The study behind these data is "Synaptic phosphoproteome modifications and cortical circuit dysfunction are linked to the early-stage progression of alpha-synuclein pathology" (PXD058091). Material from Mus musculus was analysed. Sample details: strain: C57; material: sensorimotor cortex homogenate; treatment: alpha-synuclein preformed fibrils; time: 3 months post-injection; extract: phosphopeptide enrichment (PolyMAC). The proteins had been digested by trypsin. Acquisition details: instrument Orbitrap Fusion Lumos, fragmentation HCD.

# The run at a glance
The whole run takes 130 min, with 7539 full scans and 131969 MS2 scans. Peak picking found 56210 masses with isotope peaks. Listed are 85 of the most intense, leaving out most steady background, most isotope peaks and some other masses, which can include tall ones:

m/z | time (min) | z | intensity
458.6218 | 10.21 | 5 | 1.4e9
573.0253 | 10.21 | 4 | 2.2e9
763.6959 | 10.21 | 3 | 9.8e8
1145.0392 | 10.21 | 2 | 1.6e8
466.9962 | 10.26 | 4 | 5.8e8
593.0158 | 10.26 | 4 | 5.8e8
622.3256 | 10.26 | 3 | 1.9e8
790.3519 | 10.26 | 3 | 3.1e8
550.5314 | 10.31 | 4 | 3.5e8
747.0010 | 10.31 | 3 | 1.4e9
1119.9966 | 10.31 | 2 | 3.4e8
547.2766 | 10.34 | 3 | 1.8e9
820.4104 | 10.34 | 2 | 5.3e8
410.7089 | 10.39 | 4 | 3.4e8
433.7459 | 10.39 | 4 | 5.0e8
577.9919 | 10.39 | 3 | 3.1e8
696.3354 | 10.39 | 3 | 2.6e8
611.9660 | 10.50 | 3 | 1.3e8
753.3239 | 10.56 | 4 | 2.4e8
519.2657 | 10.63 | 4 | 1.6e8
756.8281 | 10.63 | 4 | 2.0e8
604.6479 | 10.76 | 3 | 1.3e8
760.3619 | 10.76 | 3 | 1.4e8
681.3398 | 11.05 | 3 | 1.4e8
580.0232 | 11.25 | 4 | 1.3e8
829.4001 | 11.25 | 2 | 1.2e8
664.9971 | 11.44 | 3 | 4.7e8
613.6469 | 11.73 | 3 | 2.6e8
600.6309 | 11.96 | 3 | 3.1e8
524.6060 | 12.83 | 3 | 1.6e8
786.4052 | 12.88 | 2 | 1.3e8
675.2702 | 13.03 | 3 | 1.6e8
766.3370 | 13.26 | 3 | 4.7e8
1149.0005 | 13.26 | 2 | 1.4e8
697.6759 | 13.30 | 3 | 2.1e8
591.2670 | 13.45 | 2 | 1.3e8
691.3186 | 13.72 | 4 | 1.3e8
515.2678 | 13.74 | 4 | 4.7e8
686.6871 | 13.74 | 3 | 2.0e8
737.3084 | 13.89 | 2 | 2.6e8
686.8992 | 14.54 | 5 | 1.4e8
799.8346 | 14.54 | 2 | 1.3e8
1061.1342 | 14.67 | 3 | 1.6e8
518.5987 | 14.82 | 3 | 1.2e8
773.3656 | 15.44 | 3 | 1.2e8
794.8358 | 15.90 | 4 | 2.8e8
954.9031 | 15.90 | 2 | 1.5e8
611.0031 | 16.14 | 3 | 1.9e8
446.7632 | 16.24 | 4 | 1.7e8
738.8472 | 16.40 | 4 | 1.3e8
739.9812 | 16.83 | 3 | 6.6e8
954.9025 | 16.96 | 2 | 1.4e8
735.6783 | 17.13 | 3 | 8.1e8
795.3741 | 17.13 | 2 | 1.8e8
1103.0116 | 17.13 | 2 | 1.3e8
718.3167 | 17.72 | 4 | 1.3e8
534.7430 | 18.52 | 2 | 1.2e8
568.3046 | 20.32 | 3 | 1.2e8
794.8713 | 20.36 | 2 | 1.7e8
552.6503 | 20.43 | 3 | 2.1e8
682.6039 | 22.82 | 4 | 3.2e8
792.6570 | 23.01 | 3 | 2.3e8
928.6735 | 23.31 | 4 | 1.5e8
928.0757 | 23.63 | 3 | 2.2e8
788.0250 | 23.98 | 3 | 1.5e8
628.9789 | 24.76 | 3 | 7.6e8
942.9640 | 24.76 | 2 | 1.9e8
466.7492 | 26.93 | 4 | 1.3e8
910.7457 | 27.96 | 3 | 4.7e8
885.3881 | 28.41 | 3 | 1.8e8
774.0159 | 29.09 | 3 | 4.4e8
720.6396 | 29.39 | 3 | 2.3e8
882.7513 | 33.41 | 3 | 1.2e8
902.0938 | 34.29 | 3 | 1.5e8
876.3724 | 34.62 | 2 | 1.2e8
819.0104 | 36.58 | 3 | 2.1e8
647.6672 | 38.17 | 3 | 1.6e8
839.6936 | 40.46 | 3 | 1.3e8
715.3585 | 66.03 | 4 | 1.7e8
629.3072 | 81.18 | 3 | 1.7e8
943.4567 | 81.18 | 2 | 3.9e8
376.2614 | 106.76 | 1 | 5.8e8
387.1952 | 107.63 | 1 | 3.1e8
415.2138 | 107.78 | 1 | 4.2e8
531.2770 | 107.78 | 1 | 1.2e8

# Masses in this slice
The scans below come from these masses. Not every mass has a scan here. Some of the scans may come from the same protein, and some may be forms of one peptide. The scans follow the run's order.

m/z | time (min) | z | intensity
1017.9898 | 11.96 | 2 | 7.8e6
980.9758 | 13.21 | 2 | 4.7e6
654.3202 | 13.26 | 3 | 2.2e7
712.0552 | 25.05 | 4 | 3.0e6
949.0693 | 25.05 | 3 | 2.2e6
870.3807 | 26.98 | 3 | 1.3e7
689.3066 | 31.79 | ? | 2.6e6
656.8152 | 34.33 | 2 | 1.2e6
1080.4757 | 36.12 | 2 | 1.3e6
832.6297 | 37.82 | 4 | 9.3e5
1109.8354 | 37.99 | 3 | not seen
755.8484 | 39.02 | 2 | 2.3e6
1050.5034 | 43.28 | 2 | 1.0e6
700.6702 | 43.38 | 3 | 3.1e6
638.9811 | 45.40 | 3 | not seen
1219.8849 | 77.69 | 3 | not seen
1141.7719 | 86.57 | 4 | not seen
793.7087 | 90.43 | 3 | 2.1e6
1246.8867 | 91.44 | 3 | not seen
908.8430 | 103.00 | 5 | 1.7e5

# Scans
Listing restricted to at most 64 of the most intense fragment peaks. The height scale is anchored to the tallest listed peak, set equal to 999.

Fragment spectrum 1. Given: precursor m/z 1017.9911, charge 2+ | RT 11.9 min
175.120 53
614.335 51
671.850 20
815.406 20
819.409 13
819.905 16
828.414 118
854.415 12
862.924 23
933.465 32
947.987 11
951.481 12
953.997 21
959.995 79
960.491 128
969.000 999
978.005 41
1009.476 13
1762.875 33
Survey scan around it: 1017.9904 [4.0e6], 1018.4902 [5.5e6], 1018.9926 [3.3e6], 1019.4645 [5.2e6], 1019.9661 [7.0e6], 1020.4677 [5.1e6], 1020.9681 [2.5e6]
Assigned peaks: {"175.12": "y1 +R", "815.41": "y7", "614.34": "y10^2 +RKQ", "671.85": "y11^2 +D", "828.41": "y14^2 +PSE", "819.41": "y14-H2O^2", "819.91": "y14-NH3^2", "862.92": "y15-H3PO4^2", "1762.88": "b16-H3PO4", "969.00": "p-H3PO4^2", "1009.48": "p-NH3^2"}
Likeliest peptide: VIS[Phospho]PSEDRKQPSNNLDR
ID confidence: 0.80
Runners-up: VISPS[Phospho]EDRKQPSNNLDR (0.10)
The doubt is over which residue is modified.
Protein: Protein kinase C (Prkca, Q4VA93)

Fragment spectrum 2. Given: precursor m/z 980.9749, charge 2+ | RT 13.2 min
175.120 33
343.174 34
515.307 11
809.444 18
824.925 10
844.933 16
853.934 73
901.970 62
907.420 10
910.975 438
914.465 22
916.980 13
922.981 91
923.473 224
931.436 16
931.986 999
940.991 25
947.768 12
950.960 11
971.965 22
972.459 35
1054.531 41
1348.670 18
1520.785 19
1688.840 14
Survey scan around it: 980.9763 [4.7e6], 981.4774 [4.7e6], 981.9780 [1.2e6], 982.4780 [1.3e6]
Assigned peaks: {"175.12": "y1 +R", "515.31": "y4 +PSR", "907.42": "y7 +PQS[Phospho]", "343.17": "b3 +RAD", "1054.53": "b10", "809.44": "y7-H3PO4", "853.93": "y16-H3PO4^2", "1348.67": "b13-H3PO4", "1688.84": "b16-H3PO4", "844.93": "b16-H3PO4^2", "931.99": "p-H3PO4^2", "971.97": "p-H2O^2", "972.46": "p-NH3^2"}
Likeliest peptide: RADLNQGIGEPQS[Phospho]PSRR
ID confidence: 0.90
Protein: EF-hand domain-containing protein D2 (Efhd2, Q9D8Y0)

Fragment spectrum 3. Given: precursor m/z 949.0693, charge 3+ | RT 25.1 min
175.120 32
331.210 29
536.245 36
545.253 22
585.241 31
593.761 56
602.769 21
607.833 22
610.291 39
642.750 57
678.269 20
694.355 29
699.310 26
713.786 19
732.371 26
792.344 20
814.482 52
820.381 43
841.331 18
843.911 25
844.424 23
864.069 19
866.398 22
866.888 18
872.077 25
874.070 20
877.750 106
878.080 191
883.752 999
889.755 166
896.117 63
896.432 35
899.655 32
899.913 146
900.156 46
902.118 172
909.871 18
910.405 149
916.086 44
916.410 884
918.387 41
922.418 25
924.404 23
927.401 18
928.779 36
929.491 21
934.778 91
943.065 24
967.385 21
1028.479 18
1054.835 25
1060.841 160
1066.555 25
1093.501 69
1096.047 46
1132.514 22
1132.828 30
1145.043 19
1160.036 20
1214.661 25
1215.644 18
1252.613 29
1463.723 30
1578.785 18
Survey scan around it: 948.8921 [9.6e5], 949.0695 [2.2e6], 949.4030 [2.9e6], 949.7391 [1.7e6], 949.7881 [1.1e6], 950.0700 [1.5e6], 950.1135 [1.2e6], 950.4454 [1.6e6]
Assigned peaks: {"175.12": "y1 +R", "331.21": "y3 +GV", "814.48": "y7", "1066.56": "y9 +HD", "1252.61": "y11 +GE", "585.24": "b10^2", "642.75": "b11^2 +D", "678.27": "b12^2 +A", "713.79": "b13^2 +A", "1463.72": "y14-H3PO4", "732.37": "y14-H3PO4^2", "536.25": "b10-H3PO4^2", "593.76": "b11-H3PO4^2", "841.33": "b16-H3PO4^2", "909.87": "b17-H3PO4^2", "967.39": "b18-H3PO4^2", "916.41": "p-H3PO4^3", "943.07": "p-H2O^3"}
Likeliest peptide: RTGES[Phospho]ARSEDDAAS[Phospho]GEHDIQIEGVR
ID confidence: 0.35
Runners-up: RTGESARS[Phospho]EDDAAS[Phospho]GEHDIQIEGVR (0.30); RT[Phospho]GESARSEDDAAS[Phospho]GEHDIQIEGVR (0.25)
The doubt is over which residue is modified.
Protein: Synaptic vesicle 2-related protein (Svop, Q8BFT9)

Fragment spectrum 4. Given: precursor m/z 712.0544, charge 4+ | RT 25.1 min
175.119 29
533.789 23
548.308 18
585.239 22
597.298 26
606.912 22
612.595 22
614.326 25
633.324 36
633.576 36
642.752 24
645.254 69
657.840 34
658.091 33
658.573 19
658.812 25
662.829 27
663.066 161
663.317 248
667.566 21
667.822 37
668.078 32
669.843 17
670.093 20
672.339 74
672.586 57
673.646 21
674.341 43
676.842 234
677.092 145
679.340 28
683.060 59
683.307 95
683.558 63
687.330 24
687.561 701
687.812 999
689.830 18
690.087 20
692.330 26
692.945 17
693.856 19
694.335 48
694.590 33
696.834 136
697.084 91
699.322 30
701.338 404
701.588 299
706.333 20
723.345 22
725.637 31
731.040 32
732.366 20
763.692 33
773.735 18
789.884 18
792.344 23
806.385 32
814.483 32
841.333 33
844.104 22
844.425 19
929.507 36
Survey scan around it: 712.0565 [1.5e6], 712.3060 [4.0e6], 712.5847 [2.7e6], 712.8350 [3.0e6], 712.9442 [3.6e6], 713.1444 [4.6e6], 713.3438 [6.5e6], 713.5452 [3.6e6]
Assigned peaks: {"175.12": "y1 +R", "814.48": "y7", "929.51": "y8 +D", "533.79": "y9^2 +H", "585.24": "b10^2", "642.75": "b11^2 +D", "732.37": "y14-H3PO4^2", "789.88": "y15-H3PO4^2", "841.33": "b16-H3PO4^2", "687.56": "p-H3PO4^4", "687.81": "p-H3PO4^4 13C"}
Likeliest peptide: RTGESARS[Phospho]EDDAAS[Phospho]GEHDIQIEGVR
ID confidence: 0.35
Runners-up: RTGES[Phospho]ARSEDDAAS[Phospho]GEHDIQIEGVR (0.30); RT[Phospho]GESARSEDDAAS[Phospho]GEHDIQIEGVR (0.25)
The doubt is over which residue is modified.
Protein: Synaptic vesicle 2-related protein (Svop, Q8BFT9)

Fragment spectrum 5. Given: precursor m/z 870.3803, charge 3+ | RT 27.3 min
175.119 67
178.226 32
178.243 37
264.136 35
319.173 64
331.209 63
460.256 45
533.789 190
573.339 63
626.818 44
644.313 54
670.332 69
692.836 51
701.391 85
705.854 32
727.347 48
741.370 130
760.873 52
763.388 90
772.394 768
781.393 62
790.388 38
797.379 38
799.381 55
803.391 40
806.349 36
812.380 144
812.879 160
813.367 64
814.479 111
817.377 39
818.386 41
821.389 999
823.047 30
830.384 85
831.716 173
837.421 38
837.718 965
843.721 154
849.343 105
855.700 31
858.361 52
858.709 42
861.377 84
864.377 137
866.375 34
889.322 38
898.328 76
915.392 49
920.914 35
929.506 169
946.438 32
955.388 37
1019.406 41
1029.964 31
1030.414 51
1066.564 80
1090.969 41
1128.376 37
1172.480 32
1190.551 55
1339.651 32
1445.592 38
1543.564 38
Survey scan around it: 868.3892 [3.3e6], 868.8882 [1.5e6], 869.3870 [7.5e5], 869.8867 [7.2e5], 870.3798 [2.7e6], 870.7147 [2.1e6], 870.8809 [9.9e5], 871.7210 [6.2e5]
Assigned peaks: {"175.12": "y1 +R", "331.21": "y3 +GV", "460.26": "y4 +E", "573.34": "y5 +I", "701.39": "y6 +Q", "814.48": "y7 +I", "929.51": "y8 +D", "1066.56": "y9 +H", "533.79": "y9^2", "626.82": "y11^2 +GE", "1339.65": "y12 +S", "670.33": "y12^2", "705.85": "y13^2 +A", "741.37": "y14^2 +A", "920.91": "y17^2 +EDD", "898.33": "b8", "1128.38": "b10 +DD", "1543.56": "b15", "915.39": "b9-H3PO4", "1030.41": "b10-H3PO4", "1172.48": "b12-H3PO4", "1445.59": "b15-H3PO4", "849.34": "b17-H3PO4^2", "889.32": "b17-H2O^2", "1090.97": "b21-H3PO4^2", "837.72": "p-H3PO4^3", "864.38": "p-H2O^3"}
Likeliest peptide: T[Phospho]GESARSEDDAASGEHDIQIEGVR
ID confidence: 0.40
Runners-up: TGES[Phospho]ARSEDDAASGEHDIQIEGVR (0.40); TGESARS[Phospho]EDDAASGEHDIQIEGVR (0.20)
The doubt is over which residue is modified.
Protein: Synaptic vesicle 2-related protein (Svop, Q8BFT9)

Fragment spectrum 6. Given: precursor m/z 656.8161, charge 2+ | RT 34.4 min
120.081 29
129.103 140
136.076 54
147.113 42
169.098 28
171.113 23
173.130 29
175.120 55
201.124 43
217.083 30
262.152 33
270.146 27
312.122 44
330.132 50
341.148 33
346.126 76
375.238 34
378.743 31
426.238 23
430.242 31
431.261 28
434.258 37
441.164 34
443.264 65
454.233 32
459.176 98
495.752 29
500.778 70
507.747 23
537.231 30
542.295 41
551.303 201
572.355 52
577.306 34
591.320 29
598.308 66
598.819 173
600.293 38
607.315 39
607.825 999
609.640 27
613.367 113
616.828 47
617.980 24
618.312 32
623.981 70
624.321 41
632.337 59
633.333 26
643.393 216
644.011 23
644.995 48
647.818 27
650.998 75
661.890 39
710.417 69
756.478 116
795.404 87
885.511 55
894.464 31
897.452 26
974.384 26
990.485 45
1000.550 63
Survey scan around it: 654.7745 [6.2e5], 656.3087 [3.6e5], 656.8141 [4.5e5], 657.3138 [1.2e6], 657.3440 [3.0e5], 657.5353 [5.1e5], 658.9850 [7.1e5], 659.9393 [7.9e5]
Assigned peaks: {"175.12": "y1 +R", "262.15": "y2 +S", "375.24": "y3 +L", "600.29": "y10^2", "330.13": "b3 +[Acetyl]-ATD", "459.18": "b4 +E", "572.36": "y5-H3PO4", "643.39": "y6-H3PO4", "756.48": "y7-H3PO4", "378.74": "y7-H3PO4^2", "885.51": "y8-H3PO4", "443.26": "y8-H3PO4^2", "1000.55": "y9-H3PO4", "500.78": "y9-H3PO4^2", "551.30": "y10-H3PO4^2", "312.12": "b3-H2O", "441.16": "b4-H2O", "607.83": "p-H3PO4^2", "647.82": "p-H2O^2", "173.13": "int(LS-CO)", "201.12": "int(LS)", "217.08": "int(TD)", "346.13": "int(TDE)"}
Likeliest peptide: [Acetyl]-ATDELAS[Phospho]KLSR
ID confidence: 0.98
Protein: EF-hand domain-containing protein D2 (Efhd2, Q9D8Y0)

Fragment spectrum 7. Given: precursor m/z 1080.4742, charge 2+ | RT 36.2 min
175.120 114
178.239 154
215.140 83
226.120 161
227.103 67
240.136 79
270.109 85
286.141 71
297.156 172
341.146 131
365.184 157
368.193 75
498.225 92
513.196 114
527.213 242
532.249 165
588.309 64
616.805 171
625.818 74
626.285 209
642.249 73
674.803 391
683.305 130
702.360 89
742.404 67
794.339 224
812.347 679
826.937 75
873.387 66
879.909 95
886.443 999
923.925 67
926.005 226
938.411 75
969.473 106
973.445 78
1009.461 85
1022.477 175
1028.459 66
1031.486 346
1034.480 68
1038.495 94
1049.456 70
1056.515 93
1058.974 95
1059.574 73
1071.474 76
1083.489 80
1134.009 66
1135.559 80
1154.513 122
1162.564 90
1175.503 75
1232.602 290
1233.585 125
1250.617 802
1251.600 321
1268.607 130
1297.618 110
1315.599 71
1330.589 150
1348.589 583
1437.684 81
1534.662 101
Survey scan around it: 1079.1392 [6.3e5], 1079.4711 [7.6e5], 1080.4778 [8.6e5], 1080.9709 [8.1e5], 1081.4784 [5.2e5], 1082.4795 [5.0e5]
Assigned peaks: {"175.12": "y1 +R", "532.25": "y6", "702.36": "y8 +GL", "886.44": "y10 +PS", "1348.59": "y14", "674.80": "y14^2", "1534.66": "y16 +GE", "286.14": "b3 +LGD", "498.23": "b5 +PD", "626.29": "b7 +GA", "683.31": "b8 +G", "812.35": "b9 +E", "969.47": "y11-H3PO4", "1049.46": "y11-H2O", "1056.52": "y12-H3PO4", "1250.62": "y14-H3PO4", "1330.59": "y14-H2O", "625.82": "y14-H3PO4^2", "365.18": "b4-H2O", "794.34": "b9-H2O", "1031.49": "p-H3PO4^2", "1071.47": "p-H2O^2", "227.10": "int(EP)", "270.11": "int(GDP)", "341.15": "int(PDGA)", "527.21": "int(PDGAGE)"}
Likeliest peptide: LGDPDGAGEPPST[Phospho]PSGLGAGGDR
ID confidence: 0.85
Runners-up: LGDPDGAGEPPS[Phospho]TPSGLGAGGDR (0.10)
The doubt is over which residue is modified.
Protein: Dystrophia myotonica WD repeat-containing protein (Dmwd, Q08274)

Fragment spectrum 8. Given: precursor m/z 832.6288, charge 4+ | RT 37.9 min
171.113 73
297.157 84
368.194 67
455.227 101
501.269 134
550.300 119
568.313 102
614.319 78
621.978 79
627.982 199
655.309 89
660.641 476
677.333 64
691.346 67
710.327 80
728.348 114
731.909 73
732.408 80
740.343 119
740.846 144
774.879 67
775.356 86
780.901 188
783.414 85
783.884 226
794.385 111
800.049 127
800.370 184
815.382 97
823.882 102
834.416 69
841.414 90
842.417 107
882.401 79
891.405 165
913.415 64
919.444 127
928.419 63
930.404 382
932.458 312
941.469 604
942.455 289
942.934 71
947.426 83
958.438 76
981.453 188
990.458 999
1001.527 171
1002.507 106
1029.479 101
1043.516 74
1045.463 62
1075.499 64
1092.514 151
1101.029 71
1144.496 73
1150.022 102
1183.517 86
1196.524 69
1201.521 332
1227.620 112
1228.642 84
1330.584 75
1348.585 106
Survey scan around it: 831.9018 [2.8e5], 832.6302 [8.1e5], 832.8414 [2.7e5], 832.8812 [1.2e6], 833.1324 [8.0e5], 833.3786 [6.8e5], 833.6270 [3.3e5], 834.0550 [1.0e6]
Assigned peaks: {"1001.53": "y9", "501.27": "y9^2", "1227.62": "y11 +PE", "614.32": "y11^2", "891.41": "y16^2", "990.46": "y18^2 +PT", "660.64": "y18^3", "1092.51": "y20^2 +GF", "1150.02": "y21^2 +D", "800.05": "y22^3 +V", "958.44": "y26^3", "297.16": "b3 +APQ", "368.19": "b4 +A", "455.23": "b5 +S", "568.31": "b6 +I", "728.35": "b7 +C[Carbamidomethyl]", "815.38": "b8 +S", "930.40": "b9 +D", "1029.48": "b10 +V", "1144.50": "b11 +D", "1201.52": "b12 +G", "1348.59": "b13 +F", "775.36": "y14-NH3^2", "842.42": "y16-H3PO4^2", "882.40": "y16-H2O^2", "941.47": "y18-H3PO4^2", "981.45": "y18-H2O^2", "1043.52": "y20-H3PO4^2", "1101.03": "y21-H3PO4^2", "550.30": "b6-H2O", "710.33": "b7-H2O", "1183.52": "b12-H2O", "1330.58": "b13-H2O"}
Likeliest peptide: APQASIC[Carbamidomethyl]SDVDGFPTSQATS[Phospho]PEPGKKDEEAK
ID confidence: 0.55
Runners-up: APQASIC[Carbamidomethyl]SDVDGFPTS[Phospho]QATSPEPGKKDEEAK (0.20); APQASIC[Carbamidomethyl]SDVDGFPTSQAT[Phospho]SPEPGKKDEEAK (0.15)
The doubt is over which residue is modified.
Protein: Junctional cadherin 5-associated protein (Jcad, Q5DTX6)

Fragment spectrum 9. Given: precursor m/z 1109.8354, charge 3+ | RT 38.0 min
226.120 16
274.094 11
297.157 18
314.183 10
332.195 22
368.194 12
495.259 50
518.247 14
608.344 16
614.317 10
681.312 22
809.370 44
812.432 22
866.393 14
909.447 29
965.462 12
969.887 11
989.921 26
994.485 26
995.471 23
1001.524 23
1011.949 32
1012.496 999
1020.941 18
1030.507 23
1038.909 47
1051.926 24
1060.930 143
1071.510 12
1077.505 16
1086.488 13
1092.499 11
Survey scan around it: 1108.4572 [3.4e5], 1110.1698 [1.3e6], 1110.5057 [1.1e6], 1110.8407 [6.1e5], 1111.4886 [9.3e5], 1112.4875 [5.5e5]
Assigned peaks: {"1001.52": "y9", "614.32": "y11^2 +PE", "1092.50": "y20^2", "297.16": "b3 +APQ", "368.19": "b4 +A"}
Likeliest peptide: APQASIC[Carbamidomethyl]SDVDGFPTSQATS[Phospho]PEPGKKDEEAK
ID confidence: 0.40
Runners-up: APQASIC[Carbamidomethyl]SDVDGFPTS[Phospho]QATSPEPGKKDEEAK (0.10)
The doubt is over which residue is modified.
Protein: Junctional cadherin 5-associated protein (Jcad, Q5DTX6), if the peptide is right

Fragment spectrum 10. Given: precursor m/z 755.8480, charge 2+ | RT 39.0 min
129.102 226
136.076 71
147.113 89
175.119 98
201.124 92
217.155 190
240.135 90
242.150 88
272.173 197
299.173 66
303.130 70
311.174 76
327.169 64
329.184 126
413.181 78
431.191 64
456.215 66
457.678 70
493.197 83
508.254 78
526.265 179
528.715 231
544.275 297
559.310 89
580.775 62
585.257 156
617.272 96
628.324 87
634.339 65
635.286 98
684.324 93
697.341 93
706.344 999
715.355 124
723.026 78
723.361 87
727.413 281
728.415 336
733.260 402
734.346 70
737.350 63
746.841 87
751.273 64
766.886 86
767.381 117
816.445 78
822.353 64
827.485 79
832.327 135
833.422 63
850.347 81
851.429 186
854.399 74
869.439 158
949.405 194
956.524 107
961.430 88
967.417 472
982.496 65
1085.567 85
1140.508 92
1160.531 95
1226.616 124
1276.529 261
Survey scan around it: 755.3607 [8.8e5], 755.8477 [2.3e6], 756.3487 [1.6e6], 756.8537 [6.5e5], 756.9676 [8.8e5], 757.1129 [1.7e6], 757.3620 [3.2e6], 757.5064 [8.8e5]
Assigned peaks: {"217.16": "y2 +VV", "559.31": "y6", "967.42": "y10", "242.15": "b3 +AGI", "329.18": "b4 +S", "544.28": "b6 +SQ", "869.44": "y10-H3PO4", "949.41": "y10-H2O", "311.17": "b4-H2O", "526.27": "b6-H2O", "854.40": "b10-H3PO4", "1276.53": "b14-H2O", "746.84": "p-H2O^2", "303.13": "int(SSQ)"}
Likeliest peptide: AGISSQPGSS[Phospho]PSGTVV
ID confidence: 0.75
Runners-up: AGISSQPGS[Phospho]SPSGTVV (0.10)
The doubt is over which residue is modified.
Protein: a variant or close relative of Dystrophia myotonica WD repeat-containing protein (Dmwd, Q08274)

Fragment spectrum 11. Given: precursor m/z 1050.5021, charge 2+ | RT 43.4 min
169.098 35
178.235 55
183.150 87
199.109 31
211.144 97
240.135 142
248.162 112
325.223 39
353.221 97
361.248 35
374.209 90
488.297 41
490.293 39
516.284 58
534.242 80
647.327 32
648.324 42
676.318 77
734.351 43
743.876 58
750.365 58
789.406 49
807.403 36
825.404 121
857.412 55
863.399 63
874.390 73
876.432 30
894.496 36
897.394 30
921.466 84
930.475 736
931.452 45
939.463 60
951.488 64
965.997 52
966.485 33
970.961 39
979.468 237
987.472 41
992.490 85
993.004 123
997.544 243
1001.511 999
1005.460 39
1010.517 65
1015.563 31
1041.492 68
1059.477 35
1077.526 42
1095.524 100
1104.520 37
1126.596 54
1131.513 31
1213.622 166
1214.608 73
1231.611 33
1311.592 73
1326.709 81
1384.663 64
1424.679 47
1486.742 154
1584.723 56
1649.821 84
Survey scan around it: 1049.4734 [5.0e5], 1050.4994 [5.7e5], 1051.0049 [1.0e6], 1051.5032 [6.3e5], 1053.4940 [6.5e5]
Assigned peaks: {"248.16": "y2 +TK", "361.25": "y3 +L", "490.29": "y4 +E", "1095.52": "y9", "1311.59": "y11 +SE", "1424.68": "y12 +L", "1584.72": "y13 +C[Carbamidomethyl]", "874.39": "y14^2 +Y", "979.47": "y16^2 +PL", "240.14": "b3 +AAP", "353.22": "b4 +L", "516.28": "b5 +Y", "676.32": "b6 +C[Carbamidomethyl]", "789.41": "b7 +L", "876.43": "b8 +S", "1005.46": "b9 +E", "997.54": "y9-H3PO4", "1077.53": "y9-H2O", "1126.60": "y10-H3PO4", "1213.62": "y11-H3PO4", "1326.71": "y12-H3PO4", "1486.74": "y13-H3PO4", "743.88": "y13-H3PO4^2", "1649.82": "y14-H3PO4", "825.40": "y14-H3PO4^2", "930.48": "y16-H3PO4^2", "970.96": "y16-NH3^2", "966.00": "y17-H3PO4^2", "987.47": "b9-H2O", "1384.66": "b13-H3PO4", "325.22": "a4", "648.32": "a6", "1001.51": "p-H3PO4^2", "1041.49": "p-H2O^2", "169.10": "int(AP)", "183.15": "int(PL-CO)", "211.14": "int(PL)", "374.21": "int(PLY)", "534.24": "int(PLYC[Carbamidomethyl])", "647.33": "int(PLYC[Carbamidomethyl]L)"}
Likeliest peptide: AAPLYC[Carbamidomethyl]LSEPRGS[Phospho]QELTK
ID confidence: 0.99
Protein: Junctional cadherin 5-associated protein (Jcad, Q5DTX6)

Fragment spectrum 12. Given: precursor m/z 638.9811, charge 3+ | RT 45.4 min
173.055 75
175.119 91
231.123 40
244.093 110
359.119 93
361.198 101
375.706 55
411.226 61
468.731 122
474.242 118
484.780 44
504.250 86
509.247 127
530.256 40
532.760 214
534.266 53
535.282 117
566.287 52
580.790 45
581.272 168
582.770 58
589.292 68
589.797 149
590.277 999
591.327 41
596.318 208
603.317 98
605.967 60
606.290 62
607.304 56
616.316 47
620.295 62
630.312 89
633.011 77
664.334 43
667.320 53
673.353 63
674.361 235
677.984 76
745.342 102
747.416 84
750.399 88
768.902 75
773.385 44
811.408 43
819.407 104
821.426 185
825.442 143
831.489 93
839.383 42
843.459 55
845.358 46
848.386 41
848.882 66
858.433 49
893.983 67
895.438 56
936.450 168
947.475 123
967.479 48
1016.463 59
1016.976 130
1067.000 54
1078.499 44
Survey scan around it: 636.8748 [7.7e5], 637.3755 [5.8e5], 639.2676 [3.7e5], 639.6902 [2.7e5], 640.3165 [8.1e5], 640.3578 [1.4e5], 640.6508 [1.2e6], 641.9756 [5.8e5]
Assigned peaks: no ion series assigned
Likeliest peptide: unknown

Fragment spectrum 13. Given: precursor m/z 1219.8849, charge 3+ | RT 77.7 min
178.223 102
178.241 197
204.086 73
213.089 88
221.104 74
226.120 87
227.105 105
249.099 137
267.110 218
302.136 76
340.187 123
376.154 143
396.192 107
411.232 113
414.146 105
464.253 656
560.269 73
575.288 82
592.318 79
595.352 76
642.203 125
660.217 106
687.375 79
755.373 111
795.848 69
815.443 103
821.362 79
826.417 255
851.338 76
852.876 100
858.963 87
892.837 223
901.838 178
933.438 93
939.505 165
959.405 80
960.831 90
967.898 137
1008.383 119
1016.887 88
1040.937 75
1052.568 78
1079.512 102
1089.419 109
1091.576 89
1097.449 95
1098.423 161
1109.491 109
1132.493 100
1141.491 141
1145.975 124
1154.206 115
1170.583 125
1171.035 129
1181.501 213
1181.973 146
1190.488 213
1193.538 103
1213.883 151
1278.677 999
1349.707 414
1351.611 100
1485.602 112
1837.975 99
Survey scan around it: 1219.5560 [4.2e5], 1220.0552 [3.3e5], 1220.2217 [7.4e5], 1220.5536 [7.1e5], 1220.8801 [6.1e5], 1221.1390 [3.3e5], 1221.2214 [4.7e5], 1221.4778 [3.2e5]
Assigned peaks: {"464.25": "y4", "592.32": "y5 +Q", "755.37": "y6 +Y", "826.42": "y7 +A", "939.51": "y8 +I", "1052.57": "y9 +I", "1278.68": "y11 +PE", "1349.71": "y12 +A", "1837.98": "y16", "267.11": "b2 +EH", "414.15": "b3 +M[Oxidation]", "660.22": "b5 +MD", "1016.89": "b17^2", "1098.42": "b18^2 +Y", "1190.49": "b20^2 +IA", "575.29": "y5-NH3", "1109.49": "y19-H2O^2", "249.10": "b2-H2O", "642.20": "b5-H2O", "901.84": "b15-H2O^2", "967.90": "b17-H3PO4^2", "1008.38": "b17-NH3^2", "1089.42": "b18-H2O^2", "1145.98": "b19-H2O^2", "1141.49": "b20-H3PO4^2", "1181.50": "b20-H2O^2", "1181.97": "b20-NH3^2", "1213.88": "p-H2O^3", "213.09": "int(PD)", "226.12": "int(QP)", "227.11": "int(PE)", "340.19": "int(PEI)", "376.15": "int(PDY)", "687.38": "int(PEIIAY)"}
Likeliest peptide: EHM[Oxidation]MDGVTTRTFC[Carbamidomethyl]GT[Phospho]PDYIAPEIIAYQPYGK
ID confidence: 0.50
Runners-up: EHM[Oxidation]MDGVT[Phospho]TRTFC[Carbamidomethyl]GTPDYIAPEIIAYQPYGK (0.15); EHM[Oxidation]MDGVTTRT[Phospho]FC[Carbamidomethyl]GTPDYIAPEIIAYQPYGK (0.10); EHM[Oxidation]MDGVTT[Phospho]RTFC[Carbamidomethyl]GTPDYIAPEIIAYQPYGK (0.10)
The doubt is over which residue is modified.
Protein: Protein kinase C (Prkca, Q4VA93)

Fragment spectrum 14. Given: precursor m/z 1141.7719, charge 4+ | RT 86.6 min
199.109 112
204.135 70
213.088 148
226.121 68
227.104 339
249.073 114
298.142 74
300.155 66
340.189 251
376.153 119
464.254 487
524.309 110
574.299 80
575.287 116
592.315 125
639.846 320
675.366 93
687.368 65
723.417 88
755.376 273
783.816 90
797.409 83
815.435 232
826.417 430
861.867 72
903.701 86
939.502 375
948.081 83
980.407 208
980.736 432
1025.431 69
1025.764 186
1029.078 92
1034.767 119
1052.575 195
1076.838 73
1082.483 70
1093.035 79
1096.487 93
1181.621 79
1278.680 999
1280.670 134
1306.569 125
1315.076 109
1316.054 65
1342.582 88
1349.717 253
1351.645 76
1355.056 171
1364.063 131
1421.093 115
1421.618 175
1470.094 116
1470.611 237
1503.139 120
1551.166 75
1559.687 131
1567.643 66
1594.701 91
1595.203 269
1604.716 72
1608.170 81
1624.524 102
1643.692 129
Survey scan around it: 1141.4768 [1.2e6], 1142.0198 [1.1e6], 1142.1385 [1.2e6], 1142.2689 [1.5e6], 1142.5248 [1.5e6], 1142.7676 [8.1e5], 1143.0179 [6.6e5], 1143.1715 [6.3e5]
Assigned peaks: {"204.14": "y2 +GK", "464.25": "y4 +PY", "592.32": "y5 +Q", "755.38": "y6 +Y", "826.42": "y7 +A", "939.50": "y8 +I", "1052.58": "y9 +I", "1181.62": "y10 +E", "1278.68": "y11 +P", "639.85": "y11^2", "1349.72": "y12 +A", "675.37": "y12^2", "300.16": "b3 +IAD", "783.82": "b13^2", "861.87": "b15^2 +GV", "1364.06": "b23^2", "1470.09": "b25^2 +PD", "980.41": "b25^3", "1034.77": "b26^3 +Y", "1608.17": "b27^2 +I", "1643.69": "b28^2 +A", "575.29": "y5-NH3", "1082.48": "b19-H3PO4^2", "1315.08": "b23-H3PO4^2", "1355.06": "b23-H2O^2", "1421.09": "b25-H3PO4^2", "1594.70": "b28-H3PO4^2", "199.11": "int(TP)", "213.09": "int(PD)", "226.12": "int(QP)", "227.10": "int(PE)", "298.14": "int(APE)", "340.19": "int(PEI)", "376.15": "int(PDY)", "524.31": "int(PEIIA)", "980.74": "b25^3 13C", "1595.20": "b28-H3PO4^2 13C"}
Likeliest peptide: IADFGMC[Carbamidomethyl]KEHMMDGVTTRT[Phospho]FC[Carbamidomethyl]GTPDYIAPEIIAYQPYGK
ID confidence: 0.25
Runners-up: IADFGMC[Carbamidomethyl]KEHMMDGVTT[Phospho]RTFC[Carbamidomethyl]GTPDYIAPEIIAYQPYGK (0.25); IADFGMC[Carbamidomethyl]KEHMMDGVT[Phospho]TRTFC[Carbamidomethyl]GTPDYIAPEIIAYQPYGK (0.20); IADFGMC[Carbamidomethyl]KEHMMDGVTTRTFC[Carbamidomethyl]GT[Phospho]PDYIAPEIIAYQPYGK (0.15)
The doubt is over which residue is modified.
Protein: Protein kinase C (Prkca, Q4VA93)

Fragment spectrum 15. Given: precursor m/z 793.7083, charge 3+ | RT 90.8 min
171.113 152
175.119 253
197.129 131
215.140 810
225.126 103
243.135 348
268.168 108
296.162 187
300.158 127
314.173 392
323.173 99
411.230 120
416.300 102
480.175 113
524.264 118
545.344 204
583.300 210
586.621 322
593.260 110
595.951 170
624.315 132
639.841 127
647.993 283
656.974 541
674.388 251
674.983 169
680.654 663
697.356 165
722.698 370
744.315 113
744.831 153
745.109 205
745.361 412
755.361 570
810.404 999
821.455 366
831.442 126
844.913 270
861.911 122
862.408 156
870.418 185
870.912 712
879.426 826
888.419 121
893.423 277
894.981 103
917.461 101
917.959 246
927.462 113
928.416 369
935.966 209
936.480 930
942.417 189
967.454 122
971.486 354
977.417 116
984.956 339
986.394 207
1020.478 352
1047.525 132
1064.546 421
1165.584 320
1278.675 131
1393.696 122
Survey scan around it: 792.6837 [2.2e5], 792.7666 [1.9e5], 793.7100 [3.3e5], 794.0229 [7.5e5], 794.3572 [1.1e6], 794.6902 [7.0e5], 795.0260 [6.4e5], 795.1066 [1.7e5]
Assigned peaks: no ion series assigned
Likeliest peptide: unassigned

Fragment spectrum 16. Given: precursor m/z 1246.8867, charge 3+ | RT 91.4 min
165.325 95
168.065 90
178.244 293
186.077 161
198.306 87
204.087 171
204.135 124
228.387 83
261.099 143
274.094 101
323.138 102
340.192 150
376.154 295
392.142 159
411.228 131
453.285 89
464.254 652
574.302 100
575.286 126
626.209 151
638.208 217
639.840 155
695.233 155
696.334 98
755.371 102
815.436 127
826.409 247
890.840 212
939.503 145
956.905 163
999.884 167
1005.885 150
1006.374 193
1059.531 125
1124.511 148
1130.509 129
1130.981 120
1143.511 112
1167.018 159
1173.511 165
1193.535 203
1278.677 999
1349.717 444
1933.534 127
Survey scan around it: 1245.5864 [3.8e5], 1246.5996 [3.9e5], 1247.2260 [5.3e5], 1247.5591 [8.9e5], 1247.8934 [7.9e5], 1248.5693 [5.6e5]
Assigned peaks: {"204.14": "y2 +GK", "464.25": "y4 +PY", "755.37": "y6 +YQ", "826.41": "y7 +A", "939.50": "y8 +I", "1278.68": "y11 +PEI", "639.84": "y11^2", "1349.72": "y12 +A", "575.29": "y5-NH3", "376.15": "int(PDY)", "411.23": "int(IAPE)"}
Likeliest peptide: EHM[Oxidation]MDGVT[Phospho]TRTFC[Carbamidomethyl]GT[Phospho]PDYIAPEIIAYQPYGK with an M+1 precursor
ID confidence: 0.10
Runners-up: EHM[Oxidation]MDGVTTRT[Phospho]FC[Carbamidomethyl]GT[Phospho]PDYIAPEIIAYQPYGK with an M+1 precursor (0.10); EHM[Oxidation]MDGVTT[Phospho]RTFC[Carbamidomethyl]GT[Phospho]PDYIAPEIIAYQPYGK with an M+1 precursor (0.10); EHM[Oxidation]MDGVTTRTFC[Carbamidomethyl]GT[Phospho]PDY[Phospho]IAPEIIAYQPYGK with an M+1 precursor (0.05)
The doubt is over which residue is modified.
Protein: Protein kinase C (Prkca, Q4VA93), if the peptide is right

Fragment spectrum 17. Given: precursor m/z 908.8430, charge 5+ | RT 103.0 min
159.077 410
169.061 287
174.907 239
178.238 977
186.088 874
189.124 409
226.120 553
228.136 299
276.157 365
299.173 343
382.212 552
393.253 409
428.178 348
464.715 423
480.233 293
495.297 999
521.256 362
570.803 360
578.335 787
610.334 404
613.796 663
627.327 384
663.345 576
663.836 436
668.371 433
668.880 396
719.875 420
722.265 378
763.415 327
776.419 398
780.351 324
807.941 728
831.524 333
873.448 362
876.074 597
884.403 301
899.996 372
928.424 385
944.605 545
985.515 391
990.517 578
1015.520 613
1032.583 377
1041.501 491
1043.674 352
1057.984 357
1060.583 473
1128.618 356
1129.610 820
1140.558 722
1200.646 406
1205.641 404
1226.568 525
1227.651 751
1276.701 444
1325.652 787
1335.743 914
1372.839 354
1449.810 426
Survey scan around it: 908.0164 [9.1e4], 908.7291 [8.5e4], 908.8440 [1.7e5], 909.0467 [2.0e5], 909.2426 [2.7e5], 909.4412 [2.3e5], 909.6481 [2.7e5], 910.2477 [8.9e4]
Assigned peaks: {"189.12": "y2 +AV", "276.16": "y3 +S", "1335.74": "y12", "668.37": "y12^2", "1449.81": "y13 +N", "186.09": "b2 +GQ", "382.21": "b4 +PV", "495.30": "b5 +L", "1226.57": "b11", "1325.65": "b12 +V", "169.06": "b2-NH3", "578.34": "b6-H3PO4", "1015.52": "b10-H3PO4", "1128.62": "b11-H3PO4", "1227.65": "b12-H3PO4", "299.17": "int(IAN)"}
Likeliest peptide: GQPVLT[Phospho]PPDQLVIANIDQS[Phospho]DFEGFSYVNPQFVHPILQSAV
ID confidence: 0.40
Runners-up: GQPVLT[Phospho]PPDQLVIANIDQSDFEGFS[Phospho]YVNPQFVHPILQSAV (0.40); GQPVLT[Phospho]PPDQLVIANIDQSDFEGFSY[Phospho]VNPQFVHPILQSAV (0.05)
The doubt is over which residue is modified.
Protein: Protein kinase C (Prkca, Q4VA93)

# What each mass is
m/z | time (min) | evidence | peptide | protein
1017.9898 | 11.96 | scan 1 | VIS[Phospho]PSEDRKQPSNNLDR (site uncertain) | Prkca
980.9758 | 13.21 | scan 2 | RADLNQGIGEPQS[Phospho]PSRR | Efhd2
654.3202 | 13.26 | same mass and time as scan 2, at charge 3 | RADLNQGIGEPQS[Phospho]PSRR | Efhd2
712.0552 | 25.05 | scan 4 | RTGESARS[Phospho]EDDAAS[Phospho]GEHDIQIEGVR (site uncertain) | Svop
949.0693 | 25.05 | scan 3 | RTGES[Phospho]ARSEDDAAS[Phospho]GEHDIQIEGVR (site uncertain) | Svop
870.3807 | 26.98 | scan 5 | T[Phospho]GESARSEDDAASGEHDIQIEGVR (site uncertain) | Svop
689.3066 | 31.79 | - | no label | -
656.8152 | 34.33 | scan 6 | [Acetyl]-ATDELAS[Phospho]KLSR | Efhd2
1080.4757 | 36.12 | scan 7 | LGDPDGAGEPPST[Phospho]PSGLGAGGDR (site uncertain) | Dmwd
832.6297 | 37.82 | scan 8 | APQASIC[Carbamidomethyl]SDVDGFPTSQATS[Phospho]PEPGKKDEEAK (site uncertain) | Jcad
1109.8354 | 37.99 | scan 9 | APQASIC[Carbamidomethyl]SDVDGFPTSQATS[Phospho]PEPGKKDEEAK (only a guess) | Jcad, if the peptide is right
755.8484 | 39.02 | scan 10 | AGISSQPGSS[Phospho]PSGTVV (site uncertain) | a variant or close relative of Dmwd
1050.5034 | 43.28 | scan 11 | AAPLYC[Carbamidomethyl]LSEPRGS[Phospho]QELTK | Jcad
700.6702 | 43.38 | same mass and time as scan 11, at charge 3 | AAPLYC[Carbamidomethyl]LSEPRGS[Phospho]QELTK | Jcad
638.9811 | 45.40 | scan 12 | no label | -
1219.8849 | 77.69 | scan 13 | EHM[Oxidation]MDGVTTRTFC[Carbamidomethyl]GT[Phospho]PDYIAPEIIAYQPYGK (site uncertain) | Prkca
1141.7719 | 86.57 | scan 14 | IADFGMC[Carbamidomethyl]KEHMMDGVTTRT[Phospho]FC[Carbamidomethyl]GTPDYIAPEIIAYQPYGK (site uncertain) | Prkca
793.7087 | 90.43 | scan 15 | no label | -
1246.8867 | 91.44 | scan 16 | EHM[Oxidation]MDGVT[Phospho]TRTFC[Carbamidomethyl]GT[Phospho]PDYIAPEIIAYQPYGK with an M+1 precursor (only a guess) | Prkca, if the peptide is right
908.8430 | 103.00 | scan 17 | GQPVLT[Phospho]PPDQLVIANIDQS[Phospho]DFEGFSYVNPQFVHPILQSAV (site uncertain) | Prkca

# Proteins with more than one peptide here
- Scans 1, 13, 14 and 17: 4 peptides of Protein kinase C (Prkca, Q4VA93). These scans cover residues 317-333, 479-517 and 633-672 of its 672 residues. Scan 16 may belong here too.
- Scans 2 and 6: 2 peptides of EF-hand domain-containing protein D2 (Efhd2, Q9D8Y0). These scans cover residues 2-12 and 62-78 of its 240 residues.
- Scans 3, 4 and 5: 2 peptides of Synaptic vesicle 2-related protein (Svop, Q8BFT9). These scans cover residues 18-42 of its 548 residues.
- Scans 7 and 10: 2 peptides of Dystrophia myotonica WD repeat-containing protein (Dmwd, Q08274) or of its close relatives.
- Scans 8 and 11: 2 peptides of Junctional cadherin 5-associated protein (Jcad, Q5DTX6). These scans cover residues 968-985 and 1146-1176 of its 1320 residues. Scan 9 may belong here too.